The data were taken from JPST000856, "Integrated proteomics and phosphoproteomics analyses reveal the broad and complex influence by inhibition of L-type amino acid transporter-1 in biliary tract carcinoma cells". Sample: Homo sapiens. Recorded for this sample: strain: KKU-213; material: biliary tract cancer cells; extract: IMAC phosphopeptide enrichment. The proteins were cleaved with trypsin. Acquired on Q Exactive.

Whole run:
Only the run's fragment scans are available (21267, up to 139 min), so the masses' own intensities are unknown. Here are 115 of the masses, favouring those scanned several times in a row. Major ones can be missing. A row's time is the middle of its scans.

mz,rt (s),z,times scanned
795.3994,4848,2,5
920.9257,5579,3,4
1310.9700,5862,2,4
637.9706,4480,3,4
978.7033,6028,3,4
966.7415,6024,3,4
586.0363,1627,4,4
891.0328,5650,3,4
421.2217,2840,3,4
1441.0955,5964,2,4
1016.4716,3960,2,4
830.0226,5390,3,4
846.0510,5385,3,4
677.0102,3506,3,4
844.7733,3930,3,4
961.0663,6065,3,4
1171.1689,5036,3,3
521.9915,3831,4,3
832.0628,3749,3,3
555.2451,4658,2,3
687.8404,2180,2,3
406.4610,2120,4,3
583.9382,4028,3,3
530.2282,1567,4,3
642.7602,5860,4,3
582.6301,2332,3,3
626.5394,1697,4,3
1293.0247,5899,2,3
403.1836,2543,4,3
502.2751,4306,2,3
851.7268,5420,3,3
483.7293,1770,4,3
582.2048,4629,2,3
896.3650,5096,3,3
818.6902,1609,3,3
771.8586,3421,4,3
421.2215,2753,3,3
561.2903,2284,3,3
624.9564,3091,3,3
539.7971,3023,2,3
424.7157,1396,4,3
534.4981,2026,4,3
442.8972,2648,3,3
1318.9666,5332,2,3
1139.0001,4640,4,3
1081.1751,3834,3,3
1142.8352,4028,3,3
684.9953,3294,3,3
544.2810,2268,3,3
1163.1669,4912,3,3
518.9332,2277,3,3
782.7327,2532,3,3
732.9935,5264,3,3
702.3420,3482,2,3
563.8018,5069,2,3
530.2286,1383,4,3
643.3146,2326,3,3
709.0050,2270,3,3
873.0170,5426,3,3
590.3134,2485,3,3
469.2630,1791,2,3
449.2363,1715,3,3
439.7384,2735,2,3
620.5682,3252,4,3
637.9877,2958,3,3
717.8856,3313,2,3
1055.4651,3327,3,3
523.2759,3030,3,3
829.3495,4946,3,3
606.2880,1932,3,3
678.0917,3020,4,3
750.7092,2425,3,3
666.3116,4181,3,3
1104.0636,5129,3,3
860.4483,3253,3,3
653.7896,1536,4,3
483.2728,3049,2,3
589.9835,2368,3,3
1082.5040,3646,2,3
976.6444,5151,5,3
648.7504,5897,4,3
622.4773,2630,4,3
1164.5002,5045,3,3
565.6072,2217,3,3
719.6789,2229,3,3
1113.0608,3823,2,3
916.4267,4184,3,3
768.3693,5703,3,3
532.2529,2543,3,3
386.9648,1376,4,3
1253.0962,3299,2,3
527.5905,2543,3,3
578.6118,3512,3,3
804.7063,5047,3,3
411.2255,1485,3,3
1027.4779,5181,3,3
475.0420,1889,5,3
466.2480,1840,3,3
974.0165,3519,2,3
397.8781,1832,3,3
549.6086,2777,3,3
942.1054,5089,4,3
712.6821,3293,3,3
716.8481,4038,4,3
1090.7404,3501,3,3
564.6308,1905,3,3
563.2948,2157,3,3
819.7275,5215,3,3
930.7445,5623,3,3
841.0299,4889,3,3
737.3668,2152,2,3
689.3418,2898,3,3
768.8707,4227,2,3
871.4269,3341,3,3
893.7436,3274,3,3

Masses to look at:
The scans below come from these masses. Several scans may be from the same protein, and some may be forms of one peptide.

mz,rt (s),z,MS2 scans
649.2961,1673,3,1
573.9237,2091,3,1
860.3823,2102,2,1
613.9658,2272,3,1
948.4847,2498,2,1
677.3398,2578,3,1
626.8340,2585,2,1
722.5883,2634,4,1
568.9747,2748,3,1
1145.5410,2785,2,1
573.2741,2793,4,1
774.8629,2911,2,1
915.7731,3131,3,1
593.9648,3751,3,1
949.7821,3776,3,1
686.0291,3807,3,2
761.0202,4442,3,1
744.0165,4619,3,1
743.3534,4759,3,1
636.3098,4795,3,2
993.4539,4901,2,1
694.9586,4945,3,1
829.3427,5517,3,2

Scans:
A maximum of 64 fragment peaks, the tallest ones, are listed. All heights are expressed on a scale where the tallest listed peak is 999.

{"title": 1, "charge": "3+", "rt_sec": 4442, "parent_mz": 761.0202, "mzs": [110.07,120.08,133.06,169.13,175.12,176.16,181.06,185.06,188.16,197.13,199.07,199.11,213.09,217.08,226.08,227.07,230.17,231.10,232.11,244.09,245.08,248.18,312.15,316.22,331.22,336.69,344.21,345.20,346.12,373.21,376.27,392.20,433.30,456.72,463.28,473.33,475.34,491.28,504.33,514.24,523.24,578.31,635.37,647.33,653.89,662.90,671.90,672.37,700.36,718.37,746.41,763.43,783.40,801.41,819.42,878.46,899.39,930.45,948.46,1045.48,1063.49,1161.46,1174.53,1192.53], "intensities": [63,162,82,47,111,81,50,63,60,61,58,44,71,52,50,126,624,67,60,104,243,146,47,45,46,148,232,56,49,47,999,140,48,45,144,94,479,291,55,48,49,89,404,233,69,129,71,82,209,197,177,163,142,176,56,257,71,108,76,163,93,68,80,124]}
Ions assigned: y1 +K[TMT6plex] (376.27), y2 +V (475.34), y3 +C[Carbamidomethyl] (635.37), y4 +Q (763.43), y5 +D (878.46), b1 +[TMT6plex]-N (344.21), b2 +F (491.28), b3 +S (578.31), b8 (1161.46), y4-NH3 (746.41), b4-H3PO4 (647.33), b5-H3PO4 (718.37), b6-H3PO4 (819.42), b6-H2O (899.39), b7-H3PO4 (948.46), b8-H3PO4 (1063.49), b9-H3PO4 (1192.53), a1 (316.22), a2 (463.28), TE-H2O internal (213.09), ED-CO internal (217.08), ED-H2O internal (227.07), TE internal (231.10), DQ internal (244.09), ED internal (245.08), TED internal (346.12), imm. F (120.08), tag ion (230.17)
First choice: [TMT6plex]-NFSS[Phospho]ATEDEIDQC[Carbamidomethyl]VK[TMT6plex] (prob. 0.95)
From: AT-rich interactive domain-containing protein 4A (ARID4A, P29374)

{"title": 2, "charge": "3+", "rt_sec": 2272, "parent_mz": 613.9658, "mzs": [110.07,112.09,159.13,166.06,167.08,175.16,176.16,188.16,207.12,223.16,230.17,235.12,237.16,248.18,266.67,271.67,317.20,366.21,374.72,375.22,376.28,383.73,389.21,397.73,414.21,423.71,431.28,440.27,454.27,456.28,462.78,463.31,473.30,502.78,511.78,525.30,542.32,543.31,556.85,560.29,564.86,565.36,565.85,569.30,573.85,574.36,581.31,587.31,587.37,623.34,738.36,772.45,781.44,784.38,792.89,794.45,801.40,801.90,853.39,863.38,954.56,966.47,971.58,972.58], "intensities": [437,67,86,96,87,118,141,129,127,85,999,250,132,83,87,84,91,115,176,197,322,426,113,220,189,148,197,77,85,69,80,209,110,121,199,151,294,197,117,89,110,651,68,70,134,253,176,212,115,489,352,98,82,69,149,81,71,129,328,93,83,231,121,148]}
Ions assigned: y1 +K[TMT6plex] (376.28), y2 +S (463.31), y3 +C[Carbamidomethyl] (623.34), y4 +D (738.36), y5 +D (853.39), y6 +L (966.47), b1 +[TMT6plex]-S (317.20), b2 +R (473.30), b2++ (237.16), b2-NH3 (456.28), b3-H3PO4 (542.32), b3-H3PO4++ (271.67), b7-H3PO4++ (502.78), b8-H3PO4++ (560.29), precursor-H3PO4+++ (581.31), imm. H (110.07), imm. R-NH3 (112.09), tag ion (230.17)
First choice: [TMT6plex]-SRS[Phospho]PHLDDC[Carbamidomethyl]SK[TMT6plex] (prob. 0.99)
From: CASP8-associated protein 2 (CASP8AP2, Q9UKL3)

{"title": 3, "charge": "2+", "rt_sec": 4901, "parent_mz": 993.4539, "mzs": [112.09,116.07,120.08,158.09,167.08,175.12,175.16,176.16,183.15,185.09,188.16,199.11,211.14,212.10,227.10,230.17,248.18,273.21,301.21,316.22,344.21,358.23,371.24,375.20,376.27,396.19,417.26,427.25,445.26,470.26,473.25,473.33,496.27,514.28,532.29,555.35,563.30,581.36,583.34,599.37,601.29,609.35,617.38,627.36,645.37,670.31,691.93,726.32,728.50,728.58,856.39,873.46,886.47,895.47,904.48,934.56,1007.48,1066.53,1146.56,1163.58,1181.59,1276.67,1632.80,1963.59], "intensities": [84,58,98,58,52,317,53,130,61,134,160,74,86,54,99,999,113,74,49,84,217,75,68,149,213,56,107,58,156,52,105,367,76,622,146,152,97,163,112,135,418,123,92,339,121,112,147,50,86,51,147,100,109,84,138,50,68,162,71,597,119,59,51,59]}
Ions assigned: y1 +R (175.12), y3 +AE (375.20), y5 +PE (601.29), b1 +[TMT6plex]-N (344.21), b2 +T (445.26), y1-NH3 (158.09), y6-H3PO4 (670.31), y7-H3PO4 (856.39), y9-H3PO4 (1066.53), y10-H3PO4 (1163.58), y11-H3PO4 (1276.67), b2-H2O (427.25), b3-H3PO4 (514.28), b4-H3PO4 (627.36), b7-H3PO4 (934.56), a1 (316.22), a2 (417.26), imm. R-NH3 (112.09), tag ion (230.17)
First choice: [TMT6plex]-NTS[Phospho]LPPLWS[Phospho]PEAER (prob. 0.99)
From: Nuclear pore complex protein Nup153 (NUP153, P49790)

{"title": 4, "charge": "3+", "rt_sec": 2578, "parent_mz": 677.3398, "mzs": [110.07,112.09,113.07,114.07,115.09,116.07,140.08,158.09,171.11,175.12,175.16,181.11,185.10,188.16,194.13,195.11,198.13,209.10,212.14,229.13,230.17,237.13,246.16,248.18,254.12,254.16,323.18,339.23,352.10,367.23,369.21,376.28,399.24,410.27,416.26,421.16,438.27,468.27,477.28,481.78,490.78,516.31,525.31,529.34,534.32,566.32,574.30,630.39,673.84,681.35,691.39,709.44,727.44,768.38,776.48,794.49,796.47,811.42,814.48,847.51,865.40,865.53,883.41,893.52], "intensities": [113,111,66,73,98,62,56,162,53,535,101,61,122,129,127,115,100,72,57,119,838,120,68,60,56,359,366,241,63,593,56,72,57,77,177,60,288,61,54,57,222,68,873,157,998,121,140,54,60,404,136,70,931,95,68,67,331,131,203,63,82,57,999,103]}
Ions assigned: y1 +R (175.12), y2 +A (246.16), y4 +GI (416.26), y5 +L (529.34), y6 +T (630.39), y7 +P (727.44), y10++ +PRS[Phospho] (574.30), b1 +[TMT6plex]-H (367.23), b2 +A (438.27), b3 +Q (566.32), b4 +D (681.35), b5 +S (768.38), b6 +D (883.41), y1-NH3 (158.09), y2-NH3 (229.13), y4-NH3 (399.24), y7-H2O (709.44), y8-H3PO4 (796.47), y10-H3PO4++ (525.31), b6-H2O (865.40), a1 (339.23), a2 (410.27), LG internal (171.11), PR internal (254.16), PTLG internal (369.21), PRS[Phospho] internal (421.16), imm. H (110.07), imm. R-NH3 (112.09), tag ion (230.17)
First choice: [TMT6plex]-HAQDSDPRS[Phospho]PTLGIAR (prob. 0.99)
From: Cell division cycle-associated protein 3 (CDCA3, Q99618)

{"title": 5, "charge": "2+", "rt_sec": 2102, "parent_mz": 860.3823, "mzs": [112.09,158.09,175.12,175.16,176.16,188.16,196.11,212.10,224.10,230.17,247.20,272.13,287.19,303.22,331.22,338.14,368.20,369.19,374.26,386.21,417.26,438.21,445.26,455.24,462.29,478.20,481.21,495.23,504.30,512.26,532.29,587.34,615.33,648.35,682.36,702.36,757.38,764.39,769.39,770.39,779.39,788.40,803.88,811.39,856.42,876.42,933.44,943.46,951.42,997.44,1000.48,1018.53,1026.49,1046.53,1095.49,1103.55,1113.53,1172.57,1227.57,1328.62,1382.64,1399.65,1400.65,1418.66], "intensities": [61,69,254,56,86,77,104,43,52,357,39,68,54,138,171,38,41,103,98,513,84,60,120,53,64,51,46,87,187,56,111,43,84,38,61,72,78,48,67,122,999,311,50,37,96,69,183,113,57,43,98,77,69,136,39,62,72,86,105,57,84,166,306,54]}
Ions assigned: y1 +R (175.12), y3 +PN (386.21), b1 +[TMT6plex]-T (331.22), b2 +N (445.26), b3 +S (532.29), b8 (997.44), y1-NH3 (158.09), y2-NH3 (272.13), y3-H2O (368.20), y3-NH3 (369.19), y4-H3PO4 (455.24), y5-H3PO4 (512.26), y7-H3PO4 (682.36), y8-H3PO4 (769.39), y9-H3PO4 (856.42), y10-H3PO4 (943.46), b4-CH4SO (615.33), b5-CH4SO (702.36), b7-CH4SO (876.42), b8-CH4SO (933.44), b9-CH4SO (1046.53), b10-CH4SO (1103.55), a1 (303.22), a2 (417.26), a3 (504.30), precursor-H3PO4++ (811.39), imm. R-NH3 (112.09), tag ion (230.17)
First choice: [TMT6plex]-TNSM[Oxidation]SSSGLGS[Phospho]PNR (prob. 0.99)
From: CCR4-NOT transcription complex subunit 2 (CNOT2, Q9NZN8)

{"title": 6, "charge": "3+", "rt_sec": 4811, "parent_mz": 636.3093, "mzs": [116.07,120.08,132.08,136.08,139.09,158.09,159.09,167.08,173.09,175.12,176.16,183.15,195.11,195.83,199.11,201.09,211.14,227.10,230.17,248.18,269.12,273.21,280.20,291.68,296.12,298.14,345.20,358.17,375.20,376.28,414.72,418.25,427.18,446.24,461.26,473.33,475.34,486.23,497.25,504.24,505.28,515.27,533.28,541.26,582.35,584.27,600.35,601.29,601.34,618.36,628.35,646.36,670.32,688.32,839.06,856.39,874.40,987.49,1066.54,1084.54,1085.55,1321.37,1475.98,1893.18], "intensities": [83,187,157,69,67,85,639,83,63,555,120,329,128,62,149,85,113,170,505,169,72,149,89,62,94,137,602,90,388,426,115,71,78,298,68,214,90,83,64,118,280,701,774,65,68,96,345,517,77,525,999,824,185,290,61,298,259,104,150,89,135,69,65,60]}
Compared with scan 3, this peptide measures about 78.99 Da lighter. Recurring here: that scan's y1, y3 and y5.
Ions assigned: y1 +R (175.12), y3 +AE (375.20), y4 +E (504.24), y5 +P (601.29), y6 +S (688.32), y7 +W (874.40), y8 +L (987.49), y9 +P (1084.54), b1 +[TMT6plex]-N[Deamidated] (345.20), y1-NH3 (158.09), y3-NH3 (358.17), y4-H2O (486.23), y5-NH3 (584.27), y6-H2O (670.32), y7-H2O (856.39), y9-H2O (1066.54), b3-H3PO4 (515.27), b4-H3PO4 (628.35), EA-CO internal (173.09), LP-CO internal (183.15), PP internal (195.11), PE-CO internal (199.11), EA internal (201.09), LP internal (211.14), PE internal (227.10), PEA internal (298.14), imm. W (159.09), tag ion (230.17)
First choice: [TMT6plex]-N[Deamidated]T[Phospho]SLPPLWSPEAER (prob. 0.90)
From: Nuclear pore complex protein Nup153 (NUP153, P49790)

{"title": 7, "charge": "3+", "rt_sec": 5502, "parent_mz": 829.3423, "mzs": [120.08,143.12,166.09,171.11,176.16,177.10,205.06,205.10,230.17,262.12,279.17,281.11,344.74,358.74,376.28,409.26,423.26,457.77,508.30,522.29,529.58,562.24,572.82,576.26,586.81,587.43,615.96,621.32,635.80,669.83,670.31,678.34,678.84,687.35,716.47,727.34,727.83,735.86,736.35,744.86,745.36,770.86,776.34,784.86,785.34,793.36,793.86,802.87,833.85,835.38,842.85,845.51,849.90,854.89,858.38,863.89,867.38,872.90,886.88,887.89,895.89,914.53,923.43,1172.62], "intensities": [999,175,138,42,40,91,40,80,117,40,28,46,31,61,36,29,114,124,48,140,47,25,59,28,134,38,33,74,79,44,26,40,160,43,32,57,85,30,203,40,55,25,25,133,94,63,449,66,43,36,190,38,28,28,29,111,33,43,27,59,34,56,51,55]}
Ions assigned: no assignments
First choice: no confident match

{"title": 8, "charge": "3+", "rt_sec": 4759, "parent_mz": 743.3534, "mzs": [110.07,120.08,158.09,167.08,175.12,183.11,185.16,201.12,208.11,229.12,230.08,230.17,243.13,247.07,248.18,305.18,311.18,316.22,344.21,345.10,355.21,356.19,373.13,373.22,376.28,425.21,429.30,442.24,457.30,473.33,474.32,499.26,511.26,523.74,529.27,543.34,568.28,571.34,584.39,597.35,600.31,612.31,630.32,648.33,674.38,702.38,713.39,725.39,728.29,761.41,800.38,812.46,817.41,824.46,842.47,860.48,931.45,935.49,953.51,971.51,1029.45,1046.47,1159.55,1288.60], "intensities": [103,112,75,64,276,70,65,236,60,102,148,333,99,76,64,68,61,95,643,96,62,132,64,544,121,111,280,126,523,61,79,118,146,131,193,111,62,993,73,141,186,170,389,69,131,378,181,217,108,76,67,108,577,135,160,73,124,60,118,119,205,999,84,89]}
Ions assigned: y1 +R (175.12), y3 +PT (373.22), y6 +TSS[Phospho] (728.29), b1 +[TMT6plex]-N (344.21), b2 +I (457.30), b3 +N (571.34), b4 +M (702.38), b5 +D (817.41), b6 +N (931.45), b7 +D (1046.47), b8 +L (1159.55), b9 +E (1288.60), y1-NH3 (158.09), y3-H2O (355.21), y3-NH3 (356.19), y4-H3PO4 (442.24), y5-H3PO4 (529.27), y6-H3PO4 (630.32), y8-H3PO4 (842.47), y9-H3PO4 (971.51), b5-NH3 (800.38), b7-NH3 (1029.45), a1 (316.22), a2 (429.30), a3 (543.34), a4 (674.38), DL-CO internal (201.12), DL internal (229.12), DN internal (230.08), LE internal (243.13), MD internal (247.07), DND internal (345.10), tag ion (230.17)
First choice: [TMT6plex]-NINMDNDLEVLTSS[Phospho]PTR (prob. 0.98)
From: Ubiquitin carboxyl-terminal hydrolase 16 (USP16, Q9Y5T5)

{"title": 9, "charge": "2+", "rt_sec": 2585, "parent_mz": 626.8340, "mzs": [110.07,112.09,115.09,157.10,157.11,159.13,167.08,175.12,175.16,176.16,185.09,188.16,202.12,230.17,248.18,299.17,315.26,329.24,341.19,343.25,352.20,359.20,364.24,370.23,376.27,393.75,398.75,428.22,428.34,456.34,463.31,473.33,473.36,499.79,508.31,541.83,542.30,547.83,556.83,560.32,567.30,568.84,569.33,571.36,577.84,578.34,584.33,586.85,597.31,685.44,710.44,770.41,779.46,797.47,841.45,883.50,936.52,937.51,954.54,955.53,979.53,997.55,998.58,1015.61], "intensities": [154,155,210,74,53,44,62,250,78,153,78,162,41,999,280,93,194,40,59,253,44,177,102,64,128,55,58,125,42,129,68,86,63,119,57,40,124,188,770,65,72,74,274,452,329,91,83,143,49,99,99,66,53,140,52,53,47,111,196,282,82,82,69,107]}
Ions assigned: y1 +R (175.12), y3 +PS (359.20), b1 +[TMT6plex]-L (343.25), b2 +L (456.34), b3 +D (571.36), b4++ +R (364.24), y1-H2O (157.11), y3-H2O (341.19), y4-H3PO4 (428.22), y5-H3PO4 (584.33), b4-NH3 (710.44), b5-H3PO4++ (398.75), a1 (315.26), a2 (428.34), precursor-H3PO4++ (577.84), imm. R-NH3 (112.09), tag ion (230.17)
First choice: [TMT6plex]-LLDRS[Phospho]PSR (prob. 0.90) / [TMT6plex]-LLDRSPS[Phospho]R (prob. 0.05)
Same sequence; the site is what is uncertain.
From: Cyclin-dependent kinase-like 5 (CDKL5, O76039)

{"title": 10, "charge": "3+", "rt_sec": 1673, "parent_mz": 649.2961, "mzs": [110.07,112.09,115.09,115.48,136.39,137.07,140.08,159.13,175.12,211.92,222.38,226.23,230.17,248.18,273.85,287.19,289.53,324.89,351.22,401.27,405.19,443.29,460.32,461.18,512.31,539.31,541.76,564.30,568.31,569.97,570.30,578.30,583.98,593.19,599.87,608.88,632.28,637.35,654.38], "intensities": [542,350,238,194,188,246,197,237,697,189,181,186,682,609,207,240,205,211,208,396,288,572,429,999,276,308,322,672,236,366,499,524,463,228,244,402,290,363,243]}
Ions assigned: no assignments
First choice: unassigned

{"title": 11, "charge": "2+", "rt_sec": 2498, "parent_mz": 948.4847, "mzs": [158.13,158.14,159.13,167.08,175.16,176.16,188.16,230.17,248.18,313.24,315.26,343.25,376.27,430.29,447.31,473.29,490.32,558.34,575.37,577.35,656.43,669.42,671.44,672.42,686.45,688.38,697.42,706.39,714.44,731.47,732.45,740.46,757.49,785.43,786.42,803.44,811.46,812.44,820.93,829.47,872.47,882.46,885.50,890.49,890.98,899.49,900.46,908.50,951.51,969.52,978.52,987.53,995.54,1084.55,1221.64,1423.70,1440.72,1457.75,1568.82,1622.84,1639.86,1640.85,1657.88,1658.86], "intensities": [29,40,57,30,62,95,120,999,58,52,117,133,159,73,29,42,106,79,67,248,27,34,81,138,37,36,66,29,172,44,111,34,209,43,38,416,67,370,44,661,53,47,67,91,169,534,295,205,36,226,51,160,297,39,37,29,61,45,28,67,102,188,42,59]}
Ions assigned: y1 +K[TMT6plex] (376.27), y2 +N (490.32), y3 +S (577.35), y4 +E (706.39), y5 +P (803.44), b1 +[TMT6plex]-I (343.25), b2 +S (430.29), b3 +Q (558.34), b4 +R (714.44), b5 +D (829.47), y2-NH3 (473.29), y4-H2O (688.38), y5-H2O (785.43), y5-NH3 (786.42), y6-H3PO4 (872.47), y7-H3PO4 (969.52), y8-H3PO4 (1084.55), b4-NH3 (697.42), b5-H2O (811.46), b5-NH3 (812.44), b7-H3PO4 (995.54), b9-H3PO4 (1221.64), a1 (315.26), a4 (686.45), precursor-H3PO4++ (899.49), tag ion (230.17)
First choice: [TMT6plex]-ISQRDPS[Phospho]PESNK[TMT6plex] (prob. 0.99)
From: Polyhomeotic-like protein 3 (PHC3, Q8NDX5)

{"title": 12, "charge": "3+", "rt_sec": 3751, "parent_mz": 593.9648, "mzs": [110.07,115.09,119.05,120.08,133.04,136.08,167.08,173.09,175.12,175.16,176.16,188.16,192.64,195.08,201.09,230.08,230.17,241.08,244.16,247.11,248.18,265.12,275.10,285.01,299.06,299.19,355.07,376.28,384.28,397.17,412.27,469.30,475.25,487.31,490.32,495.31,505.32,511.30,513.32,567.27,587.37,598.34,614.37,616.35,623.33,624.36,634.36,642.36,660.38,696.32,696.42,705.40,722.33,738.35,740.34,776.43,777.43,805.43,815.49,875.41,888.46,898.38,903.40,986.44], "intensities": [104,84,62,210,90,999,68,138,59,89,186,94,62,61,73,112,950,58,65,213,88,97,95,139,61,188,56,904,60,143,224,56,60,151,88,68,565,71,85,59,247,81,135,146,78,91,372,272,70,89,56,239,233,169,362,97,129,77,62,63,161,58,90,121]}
Ions assigned: y1 +K[TMT6plex] (376.28), y2 +E (505.32), y3 +E (634.36), y4 +A (705.40), y5 +A (776.43), b1 +[TMT6plex]-S[Phospho] (397.17), b4 +ITE (740.34), b5 +Y (903.40), y2-H2O (487.31), y2-H2O++ (244.16), y3-H2O (616.35), b2-H3PO4 (412.27), b3-H3PO4 (513.32), b4-H3PO4 (642.36), b4-H2O (722.33), b5-H3PO4 (805.43), b6-H2O (986.44), a5 (875.41), TA internal (173.09), AE internal (201.09), YT-H2O internal (247.11), YT internal (265.12), imm. Y (136.08), tag ion (230.17)
First choice: [TMT6plex]-S[Phospho]ITEYTAAEEK[TMT6plex] (prob. 0.99)
From: BCL2/adenovirus E1B 19 kDa protein-interacting protein 2 (BNIP2, Q12982)

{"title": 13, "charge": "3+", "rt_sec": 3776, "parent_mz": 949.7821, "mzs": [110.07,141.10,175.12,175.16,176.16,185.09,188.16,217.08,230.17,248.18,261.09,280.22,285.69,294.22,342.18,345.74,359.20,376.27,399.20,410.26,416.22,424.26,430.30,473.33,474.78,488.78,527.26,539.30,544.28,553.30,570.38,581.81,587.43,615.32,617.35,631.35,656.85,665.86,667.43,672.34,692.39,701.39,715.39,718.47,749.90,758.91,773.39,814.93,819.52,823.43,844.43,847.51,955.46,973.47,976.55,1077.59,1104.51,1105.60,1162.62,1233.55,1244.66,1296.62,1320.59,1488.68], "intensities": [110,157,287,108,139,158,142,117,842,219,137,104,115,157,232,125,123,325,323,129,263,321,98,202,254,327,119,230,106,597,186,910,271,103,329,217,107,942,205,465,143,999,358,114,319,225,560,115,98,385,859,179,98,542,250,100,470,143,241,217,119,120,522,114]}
Ions assigned: y1 +R (175.12), y3 +PS (359.20), y4 +G (416.22), y5 +Q (544.28), y6 +A (615.32), y7 +G (672.34), y8 +T (773.39), y9 +A (844.43), y10 +E (973.47), y11 +M (1104.51), y12 +E (1233.55), y13 +S (1320.59), b1 +[TMT6plex]-K[TMT6plex] (587.43), b1++ (294.22), b2 +M (718.47), b3 +E (847.51), b3++ (424.26), b4 +E (976.55), b4++ (488.78), b5 +E (1105.60), b5++ (553.30), b6 +G (1162.62), b6++ (581.81), b7++ +V (631.35), y3-NH3 (342.18), y4-NH3 (399.20), y5-NH3 (527.26), y10-H2O (955.46), y15-H3PO4 (1488.68), b7-NH3 (1244.66), b8-H3PO4++ (665.86), b9-H3PO4++ (715.39), b10-H3PO4++ (758.91), b11-H3PO4++ (823.43), a3 (819.52), PS internal (185.09), SE internal (217.08), ME internal (261.09), tag ion (230.17)
First choice: [TMT6plex]-K[TMT6plex]MEEEGVS[Phospho]VSEMEATGAQGPSR (prob. 0.99)
From: Centromere protein T (CENPT, Q96BT3)

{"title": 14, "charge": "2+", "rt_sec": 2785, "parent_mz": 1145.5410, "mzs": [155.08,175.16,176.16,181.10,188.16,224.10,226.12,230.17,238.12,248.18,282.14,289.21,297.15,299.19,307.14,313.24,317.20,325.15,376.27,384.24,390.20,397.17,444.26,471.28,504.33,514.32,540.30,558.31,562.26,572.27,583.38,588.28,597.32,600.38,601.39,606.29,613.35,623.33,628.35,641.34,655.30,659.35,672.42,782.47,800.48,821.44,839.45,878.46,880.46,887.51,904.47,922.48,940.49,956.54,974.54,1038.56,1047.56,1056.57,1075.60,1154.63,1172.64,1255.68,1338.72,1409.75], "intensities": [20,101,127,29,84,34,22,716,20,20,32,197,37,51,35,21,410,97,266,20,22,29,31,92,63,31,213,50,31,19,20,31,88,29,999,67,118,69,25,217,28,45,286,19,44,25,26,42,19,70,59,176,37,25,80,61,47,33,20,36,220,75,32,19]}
Ions assigned: y1 +K[TMT6plex] (376.27), y2 +Q (504.33), y3 +P (601.39), y4 +A (672.42), y5 +Q (800.48), y6 +S (887.51), y7 +S (974.54), y8 +T (1075.60), y9 +P (1172.64), b1 +[TMT6plex]-S (317.20), b3 +PG (471.28), b4 +S (558.31), b5 +T (659.35), y3-H2O (583.38), y7-H2O (956.54), y9-H2O (1154.63), y10-H3PO4 (1255.68), y10-H3PO4++ (628.35), b4-H2O (540.30), b5-H2O (641.34), b7-H3PO4 (839.45), a1 (289.21), PG internal (155.08), PQ internal (226.12), QAP internal (297.15), PTSSQA internal (572.27), tag ion (230.17)
First choice: [TMT6plex]-SPGSTPT[Phospho]T[Phospho]PTSSQAPQK[TMT6plex] (prob. 0.70) / [TMT6plex]-SPGST[Phospho]PTT[Phospho]PTSSQAPQK[TMT6plex] (prob. 0.25)
Same sequence; the site is what is uncertain.
From: Nuclear pore complex protein Nup214 (NUP214, P35658)

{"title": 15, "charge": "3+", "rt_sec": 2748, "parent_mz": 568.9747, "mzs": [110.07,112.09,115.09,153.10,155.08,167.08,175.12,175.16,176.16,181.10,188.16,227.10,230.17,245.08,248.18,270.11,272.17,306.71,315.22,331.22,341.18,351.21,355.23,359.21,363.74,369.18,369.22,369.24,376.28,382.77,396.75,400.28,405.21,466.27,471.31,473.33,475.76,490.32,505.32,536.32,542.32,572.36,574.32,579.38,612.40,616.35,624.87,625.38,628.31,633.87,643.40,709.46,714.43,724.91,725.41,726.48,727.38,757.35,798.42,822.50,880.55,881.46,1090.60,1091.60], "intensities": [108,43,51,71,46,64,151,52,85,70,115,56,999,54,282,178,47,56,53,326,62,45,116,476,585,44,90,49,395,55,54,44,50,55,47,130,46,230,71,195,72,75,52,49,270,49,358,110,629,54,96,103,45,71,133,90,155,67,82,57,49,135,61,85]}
Ions assigned: y1 +K[TMT6plex] (376.28), y3++ +PR (315.22), y4 +P (726.48), y4++ (363.74), b1 +[TMT6plex]-E (359.21), b4 +PGD (628.31), b5 +V (727.38), b6 +A (798.42), y3-NH3 (612.40), y3-NH3++ (306.71), y4-NH3 (709.46), y4-NH3++ (355.23), y6-H3PO4 (880.55), y7-H3PO4++ (490.32), y10-H3PO4++ (624.87), b7-H3PO4 (881.46), a1 (331.22), precursor-H3PO4+++ (536.32), PG internal (155.08), PGD internal (270.11), PPR internal (351.21), PGDV internal (369.18), imm. R-NH3 (112.09), tag ion (230.17)
First choice: [TMT6plex]-EPGDVAT[Phospho]PPRK[TMT6plex] (prob. 0.99)
From: Origin recognition complex subunit 6 (ORC6, Q9Y5N6)

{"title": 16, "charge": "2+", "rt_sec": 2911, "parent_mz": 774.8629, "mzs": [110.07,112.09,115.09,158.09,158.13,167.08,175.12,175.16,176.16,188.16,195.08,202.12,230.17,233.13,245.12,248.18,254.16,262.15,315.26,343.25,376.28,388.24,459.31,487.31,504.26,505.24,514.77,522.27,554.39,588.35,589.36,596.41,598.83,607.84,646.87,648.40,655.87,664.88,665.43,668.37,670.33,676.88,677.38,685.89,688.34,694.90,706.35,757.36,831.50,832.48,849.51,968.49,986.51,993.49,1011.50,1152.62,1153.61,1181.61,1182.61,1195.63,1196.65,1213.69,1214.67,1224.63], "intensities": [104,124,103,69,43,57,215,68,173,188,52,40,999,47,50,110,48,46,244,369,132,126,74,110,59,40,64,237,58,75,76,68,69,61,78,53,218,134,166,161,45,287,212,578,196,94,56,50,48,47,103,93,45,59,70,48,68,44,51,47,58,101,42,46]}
Ions assigned: y1 +R (175.12), y2 +S (262.15), y4 +PY (522.27), b1 +[TMT6plex]-L (343.25), b3 +PR (596.41), y1-NH3 (158.09), y2-NH3 (245.12), y4-H2O (504.26), y4-NH3 (505.24), y6-H3PO4 (688.34), b4-H3PO4 (665.43), a1 (315.26), imm. R-NH3 (112.09), tag ion (230.17)
First choice: [TMT6plex]-LPRS[Phospho]PS[Phospho]PYSR (prob. 0.99)
From: Cyclin-dependent kinase 13 (CDK13, Q14004)

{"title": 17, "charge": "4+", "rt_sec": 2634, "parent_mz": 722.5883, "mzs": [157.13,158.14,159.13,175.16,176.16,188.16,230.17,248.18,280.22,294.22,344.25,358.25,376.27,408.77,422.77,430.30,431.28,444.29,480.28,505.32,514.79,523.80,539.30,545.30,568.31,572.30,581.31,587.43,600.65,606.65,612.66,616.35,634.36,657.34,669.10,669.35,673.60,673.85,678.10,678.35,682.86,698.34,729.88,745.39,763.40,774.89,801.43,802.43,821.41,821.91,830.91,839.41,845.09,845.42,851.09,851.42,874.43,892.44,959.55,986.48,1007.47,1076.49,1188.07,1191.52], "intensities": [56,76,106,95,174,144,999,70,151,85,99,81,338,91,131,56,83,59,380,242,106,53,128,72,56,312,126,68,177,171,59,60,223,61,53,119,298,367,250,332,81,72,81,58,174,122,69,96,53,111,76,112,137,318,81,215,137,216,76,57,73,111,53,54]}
Ions assigned: y1 +K[TMT6plex] (376.27), y2 +E (505.32), y3 +E (634.36), y4 +E (763.40), y5 +E (892.44), y6 +D (1007.47), b1 +[TMT6plex]-K[TMT6plex] (587.43), b1++ (294.22), b2++ +Q (358.25), b3++ +E (422.77), b4 +D (959.55), b4++ (480.28), y3-H2O (616.35), y4-H2O (745.39), y5-H2O (874.43), y7-H3PO4 (1076.49), y8-H3PO4 (1191.52), y9-H3PO4++ (774.89), b5-H3PO4++ (514.79), b6-H3PO4++ (572.30), tag ion (230.17)
First choice: [TMT6plex]-K[TMT6plex]QEDS[Phospho]DK[TMT6plex]DS[Phospho]DEEEEK[TMT6plex] (prob. 0.99)
From: AT-rich interactive domain-containing protein 4A (ARID4A, P29374)

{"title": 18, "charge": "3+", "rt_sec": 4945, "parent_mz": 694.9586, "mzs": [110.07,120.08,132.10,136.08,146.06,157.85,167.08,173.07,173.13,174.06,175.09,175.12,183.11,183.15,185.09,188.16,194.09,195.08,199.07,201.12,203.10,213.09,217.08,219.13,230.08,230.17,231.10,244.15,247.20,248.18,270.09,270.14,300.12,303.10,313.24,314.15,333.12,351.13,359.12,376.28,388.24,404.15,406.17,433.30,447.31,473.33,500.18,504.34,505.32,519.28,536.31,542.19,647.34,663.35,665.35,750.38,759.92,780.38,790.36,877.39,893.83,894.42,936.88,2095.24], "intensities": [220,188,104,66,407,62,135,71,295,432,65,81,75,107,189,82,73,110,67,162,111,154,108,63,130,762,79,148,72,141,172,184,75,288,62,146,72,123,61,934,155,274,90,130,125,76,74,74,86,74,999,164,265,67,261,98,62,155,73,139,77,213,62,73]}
Ions assigned: y1 +K[TMT6plex] (376.28), y2 +C[Carbamidomethyl] (536.31), y3 +E (665.35), y4 +D (780.38), y5 +N (894.42), b1 +[Acetyl]-M (174.06), b2 +E (303.10), b3 +T (404.15), y2-NH3 (519.28), y3-H2O (647.34), y5-NH3 (877.39), a1 (146.06), SL-CO internal (173.13), SL-H2O internal (183.11), SL internal (201.12), ET-CO internal (203.10), ET-H2O internal (213.09), ND internal (230.08), ET internal (231.10), NDE internal (359.12), tag ion (230.17)
First choice: [Acetyl]-METSSMLS[Phospho]SLNDEC[Carbamidomethyl]K[TMT6plex] (prob. 0.35) / [Acetyl]-METSS[Phospho]MLSSLNDEC[Carbamidomethyl]K[TMT6plex] (prob. 0.25) / [Acetyl]-METSSMLSS[Phospho]LNDEC[Carbamidomethyl]K[TMT6plex] (prob. 0.20) / [Acetyl]-METS[Phospho]SMLSSLNDEC[Carbamidomethyl]K[TMT6plex] (prob. 0.15)
Same sequence; the site is what is uncertain.
From: Protein FAM83B (FAM83B, Q5T0W9)

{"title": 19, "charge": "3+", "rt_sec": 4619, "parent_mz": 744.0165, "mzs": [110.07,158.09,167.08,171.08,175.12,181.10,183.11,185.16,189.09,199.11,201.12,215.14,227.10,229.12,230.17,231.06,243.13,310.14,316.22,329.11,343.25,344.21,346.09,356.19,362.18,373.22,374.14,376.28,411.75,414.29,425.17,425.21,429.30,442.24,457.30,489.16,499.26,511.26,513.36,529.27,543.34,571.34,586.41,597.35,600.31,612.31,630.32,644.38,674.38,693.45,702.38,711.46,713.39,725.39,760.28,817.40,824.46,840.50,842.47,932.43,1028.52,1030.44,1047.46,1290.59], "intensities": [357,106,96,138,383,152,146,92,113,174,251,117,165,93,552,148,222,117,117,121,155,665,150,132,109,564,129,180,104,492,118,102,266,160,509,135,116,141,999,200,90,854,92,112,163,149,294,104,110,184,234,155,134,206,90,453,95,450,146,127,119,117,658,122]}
Ions assigned: y1 +R (175.12), y3 +PT (373.22), b1 +[TMT6plex]-N (344.21), b2 +I (457.30), b3 +N (571.34), b4 +M (702.38), b5 +D (817.40), b6 +N[Deamidated] (932.43), b7 +D (1047.46), y1-NH3 (158.09), y3-NH3 (356.19), y4-H2O (442.24), y5-H3PO4 (529.27), y6-H3PO4 (630.32), y8-H3PO4 (842.47), b7-NH3 (1030.44), a1 (316.22), a2 (429.30), a3 (543.34), a4 (674.38), PT-H2O internal (181.10), PT internal (199.11), DL-CO internal (201.12), LT internal (215.14), DL internal (229.12), DN[Deamidated] internal (231.06), LE internal (243.13), DN[Deamidated]D internal (346.09), tag ion (230.17)
First choice: [TMT6plex]-NINMDN[Deamidated]DLEVLTS[Phospho]SPTR picked at isotope +1 (prob. 0.90)
From: Ubiquitin carboxyl-terminal hydrolase 16 (USP16, Q9Y5T5)

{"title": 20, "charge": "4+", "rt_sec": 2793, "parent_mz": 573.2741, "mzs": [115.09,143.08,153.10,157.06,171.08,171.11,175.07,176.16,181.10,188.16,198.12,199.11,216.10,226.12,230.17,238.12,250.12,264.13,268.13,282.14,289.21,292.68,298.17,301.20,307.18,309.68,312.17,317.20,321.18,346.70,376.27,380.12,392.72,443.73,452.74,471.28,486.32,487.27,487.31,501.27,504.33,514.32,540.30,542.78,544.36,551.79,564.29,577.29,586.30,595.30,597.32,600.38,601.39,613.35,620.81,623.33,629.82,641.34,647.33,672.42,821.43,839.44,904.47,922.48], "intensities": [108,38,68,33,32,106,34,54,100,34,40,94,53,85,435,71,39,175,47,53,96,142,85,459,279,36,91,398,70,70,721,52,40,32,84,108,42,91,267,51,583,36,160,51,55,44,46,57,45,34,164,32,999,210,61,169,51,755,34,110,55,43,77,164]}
Ions assigned: y1 +K[TMT6plex] (376.27), y2 +Q (504.33), y3 +P (601.39), y3++ (301.20), y4 +A (672.42), b1 +[TMT6plex]-S (317.20), b3 +PG (471.28), y2-H2O (486.32), y2-NH3 (487.31), y3-NH3++ (292.68), b4-H3PO4 (540.30), b5-H3PO4 (641.34), b7-H3PO4 (839.44), a1 (289.21), SS-H2O internal (157.06), TP-CO internal (171.11), SS internal (175.07), TP-H2O internal (181.10), PQ-CO internal (198.12), TP internal (199.11), SQ internal (216.10), PQ internal (226.12), PTT[Phospho] internal (380.12), tag ion (230.17)
First choice: [TMT6plex]-SPGS[Phospho]TPTT[Phospho]PTSSQAPQK[TMT6plex] (prob. 0.40) / [TMT6plex]-SPGST[Phospho]PTT[Phospho]PTSSQAPQK[TMT6plex] (prob. 0.25) / [TMT6plex]-SPGS[Phospho]TPTTPTS[Phospho]SQAPQK[TMT6plex] (prob. 0.05) / [TMT6plex]-SPGS[Phospho]TPTTPT[Phospho]SSQAPQK[TMT6plex] (prob. 0.05) / other (prob. 0.25)
Same sequence; the site is what is uncertain.
From: Nuclear pore complex protein Nup214 (NUP214, P35658), if the peptide is right

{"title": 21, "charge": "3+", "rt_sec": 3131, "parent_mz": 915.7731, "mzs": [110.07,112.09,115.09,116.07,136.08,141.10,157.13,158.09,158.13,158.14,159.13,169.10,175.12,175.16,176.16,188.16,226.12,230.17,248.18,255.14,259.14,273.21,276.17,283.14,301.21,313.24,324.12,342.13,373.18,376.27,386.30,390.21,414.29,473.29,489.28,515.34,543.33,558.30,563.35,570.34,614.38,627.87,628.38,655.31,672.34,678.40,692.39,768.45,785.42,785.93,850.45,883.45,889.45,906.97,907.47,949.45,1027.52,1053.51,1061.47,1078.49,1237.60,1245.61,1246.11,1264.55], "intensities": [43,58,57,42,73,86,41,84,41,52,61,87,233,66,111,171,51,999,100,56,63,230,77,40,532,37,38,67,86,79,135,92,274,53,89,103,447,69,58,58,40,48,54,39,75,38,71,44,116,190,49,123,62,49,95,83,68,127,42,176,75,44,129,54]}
Ions assigned: y1 +R (175.12), y2 +T (276.17), y3 +N (390.21), y4 +V (489.28), b1 +[TMT6plex]-A (301.21), b2 +I (414.29), b3 +E (543.33), b5 +PQ (768.45), b6++ +K[TMT6plex] (563.35), b7++ +E (627.87), b8++ +E (692.39), b10++ +AD (785.42), b12++ +EN (906.97), y1-NH3 (158.09), y2-NH3 (259.14), y3-NH3 (373.18), y5-H3PO4 (558.30), y6-H3PO4 (672.34), y8-H3PO4 (949.45), y9-H3PO4 (1078.49), y11-H3PO4 (1264.55), a1 (273.21), a2 (386.30), a3 (515.34), PQ internal (226.12), imm. R-NH3 (112.09), imm. Y (136.08), tag ion (230.17), b7++ isotope (628.38), b10++ isotope (785.93), b12++ isotope (907.47)
First choice: [TMT6plex]-AIEPQK[TMT6plex]EEADENYNS[Phospho]VNTR (prob. 0.99)
From: Syntaxin-4 (STX4, Q12846)

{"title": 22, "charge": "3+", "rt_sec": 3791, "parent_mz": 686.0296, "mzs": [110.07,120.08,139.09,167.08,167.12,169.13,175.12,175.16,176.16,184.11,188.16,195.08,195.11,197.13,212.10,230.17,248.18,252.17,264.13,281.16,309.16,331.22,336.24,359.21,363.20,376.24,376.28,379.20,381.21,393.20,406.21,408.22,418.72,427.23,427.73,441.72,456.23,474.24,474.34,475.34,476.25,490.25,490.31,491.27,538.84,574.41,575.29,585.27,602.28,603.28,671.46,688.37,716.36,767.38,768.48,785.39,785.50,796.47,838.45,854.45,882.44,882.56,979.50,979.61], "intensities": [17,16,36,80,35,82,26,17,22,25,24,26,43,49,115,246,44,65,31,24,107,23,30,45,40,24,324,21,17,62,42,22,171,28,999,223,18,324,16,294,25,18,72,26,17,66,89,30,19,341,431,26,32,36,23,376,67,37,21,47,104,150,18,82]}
Ions assigned: y1 +K[TMT6plex] (376.28), y2 +V (475.34), y3 +V (574.41), y4 +P (671.46), y4++ (336.24), y6 +PN (882.56), y7 +P (979.61), y7++ (490.31), y8++ +P (538.84), b1 +[TMT6plex]-E (359.21), b2 +D (474.24), b3 +E (603.28), b4 +I (716.36), y5-NH3 (768.48), b2-H2O (456.23), b3-H2O (585.27), b5-H3PO4 (785.39), b6-H3PO4 (882.44), b7-H3PO4 (979.50), a1 (331.22), a3 (575.29), a4 (688.37), PP-CO internal (167.12), PV-CO internal (169.13), PN-CO internal (184.11), PP internal (195.11), PV internal (197.13), PN internal (212.10), PPN internal (309.16), PPPN internal (406.21), PNPV internal (408.22), tag ion (230.17)
First choice: [TMT6plex]-EDEIS[Phospho]PPPPNPVVK[TMT6plex] (prob. 0.99)
From: cAMP-dependent protein kinase type I-alpha regulatory subunit (PRKAR1A, P10644)

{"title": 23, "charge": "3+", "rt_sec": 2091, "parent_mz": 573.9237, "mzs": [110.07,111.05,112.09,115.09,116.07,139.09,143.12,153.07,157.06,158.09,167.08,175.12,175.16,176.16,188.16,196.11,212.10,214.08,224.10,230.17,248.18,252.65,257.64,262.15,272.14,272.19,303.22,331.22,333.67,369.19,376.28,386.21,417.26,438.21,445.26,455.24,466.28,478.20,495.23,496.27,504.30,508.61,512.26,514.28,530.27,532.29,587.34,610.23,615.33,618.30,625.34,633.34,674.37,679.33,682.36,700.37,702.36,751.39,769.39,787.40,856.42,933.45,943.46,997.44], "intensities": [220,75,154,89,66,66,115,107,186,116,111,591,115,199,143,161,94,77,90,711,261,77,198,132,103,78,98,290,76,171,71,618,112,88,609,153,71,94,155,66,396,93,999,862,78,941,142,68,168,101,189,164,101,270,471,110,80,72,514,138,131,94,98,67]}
The same neutral mass as scan 5, at another charge and at about the same time. Shared peaks include that scan's b1, b2, b3, b8, y1 and y3.
Ions assigned: y1 +R (175.12), y3 +PN (386.21), y5 +GS[Phospho] (610.23), b1 +[TMT6plex]-T (331.22), b2 +N (445.26), b3 +S (532.29), b4 +M[Oxidation] (679.33), b8 (997.44), y1-NH3 (158.09), y2-NH3 (272.14), y3-NH3 (369.19), y4-H3PO4 (455.24), y5-H3PO4 (512.26), y6-H3PO4 (625.34), y7-H3PO4 (682.36), y8-H3PO4 (769.39), y9-H3PO4 (856.42), y10-H3PO4 (943.46), b3-H2O (514.28), b4-CH4SO (615.33), b5-CH4SO (702.36), b8-CH4SO (933.45), a1 (303.22), a2 (417.26), a3 (504.30), PN internal (212.10), imm. R-NH3 (112.09), tag ion (230.17)
First choice: [TMT6plex]-TNSM[Oxidation]SSSGLGS[Phospho]PNR (prob. 0.99)
From: CCR4-NOT transcription complex subunit 2 (CNOT2, Q9NZN8)

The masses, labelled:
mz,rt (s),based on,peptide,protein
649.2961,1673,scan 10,not assigned,-
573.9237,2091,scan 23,[TMT6plex]-TNSM[Oxidation]SSSGLGS[Phospho]PNR,CNOT2
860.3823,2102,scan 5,[TMT6plex]-TNSM[Oxidation]SSSGLGS[Phospho]PNR,CNOT2
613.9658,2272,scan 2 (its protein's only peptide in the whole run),[TMT6plex]-SRS[Phospho]PHLDDC[Carbamidomethyl]SK[TMT6plex],CASP8AP2 (rests on one peptide)
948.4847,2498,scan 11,[TMT6plex]-ISQRDPS[Phospho]PESNK[TMT6plex],PHC3
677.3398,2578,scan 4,[TMT6plex]-HAQDSDPRS[Phospho]PTLGIAR,CDCA3
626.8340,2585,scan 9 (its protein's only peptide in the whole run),[TMT6plex]-LLDRS[Phospho]PSR (site uncertain),CDKL5 (rests on one peptide)
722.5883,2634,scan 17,[TMT6plex]-K[TMT6plex]QEDS[Phospho]DK[TMT6plex]DS[Phospho]DEEEEK[TMT6plex],ARID4A
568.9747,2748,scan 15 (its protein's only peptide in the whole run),[TMT6plex]-EPGDVAT[Phospho]PPRK[TMT6plex],ORC6 (rests on one peptide)
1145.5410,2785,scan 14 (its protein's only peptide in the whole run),[TMT6plex]-SPGSTPT[Phospho]T[Phospho]PTSSQAPQK[TMT6plex] (site uncertain),NUP214 (rests on one peptide)
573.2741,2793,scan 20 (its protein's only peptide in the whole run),[TMT6plex]-SPGS[Phospho]TPTT[Phospho]PTSSQAPQK[TMT6plex] (only a guess),"NUP214, if the peptide is right (rests on one peptide)"
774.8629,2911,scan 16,[TMT6plex]-LPRS[Phospho]PS[Phospho]PYSR,CDK13
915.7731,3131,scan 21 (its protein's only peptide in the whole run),[TMT6plex]-AIEPQK[TMT6plex]EEADENYNS[Phospho]VNTR,STX4 (rests on one peptide)
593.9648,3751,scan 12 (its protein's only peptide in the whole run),[TMT6plex]-S[Phospho]ITEYTAAEEK[TMT6plex],BNIP2 (rests on one peptide)
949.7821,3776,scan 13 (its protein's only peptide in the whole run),[TMT6plex]-K[TMT6plex]MEEEGVS[Phospho]VSEMEATGAQGPSR,CENPT (rests on one peptide)
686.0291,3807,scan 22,[TMT6plex]-EDEIS[Phospho]PPPPNPVVK[TMT6plex],PRKAR1A
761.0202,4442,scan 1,[TMT6plex]-NFSS[Phospho]ATEDEIDQC[Carbamidomethyl]VK[TMT6plex],ARID4A
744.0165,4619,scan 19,[TMT6plex]-NINMDN[Deamidated]DLEVLTS[Phospho]SPTR picked at isotope +1,USP16
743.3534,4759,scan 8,[TMT6plex]-NINMDNDLEVLTSS[Phospho]PTR,USP16
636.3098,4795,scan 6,[TMT6plex]-N[Deamidated]T[Phospho]SLPPLWSPEAER,NUP153
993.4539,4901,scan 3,[TMT6plex]-NTS[Phospho]LPPLWS[Phospho]PEAER,NUP153
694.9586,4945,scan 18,[Acetyl]-METSSMLS[Phospho]SLNDEC[Carbamidomethyl]K[TMT6plex] (site uncertain),FAM83B
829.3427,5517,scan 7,not assigned,-

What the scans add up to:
- Scans 1 and 17: 2 peptides of AT-rich interactive domain-containing protein 4A (ARID4A, P29374). These scans cover residues 534-548 and 837-851 of its 1257 residues.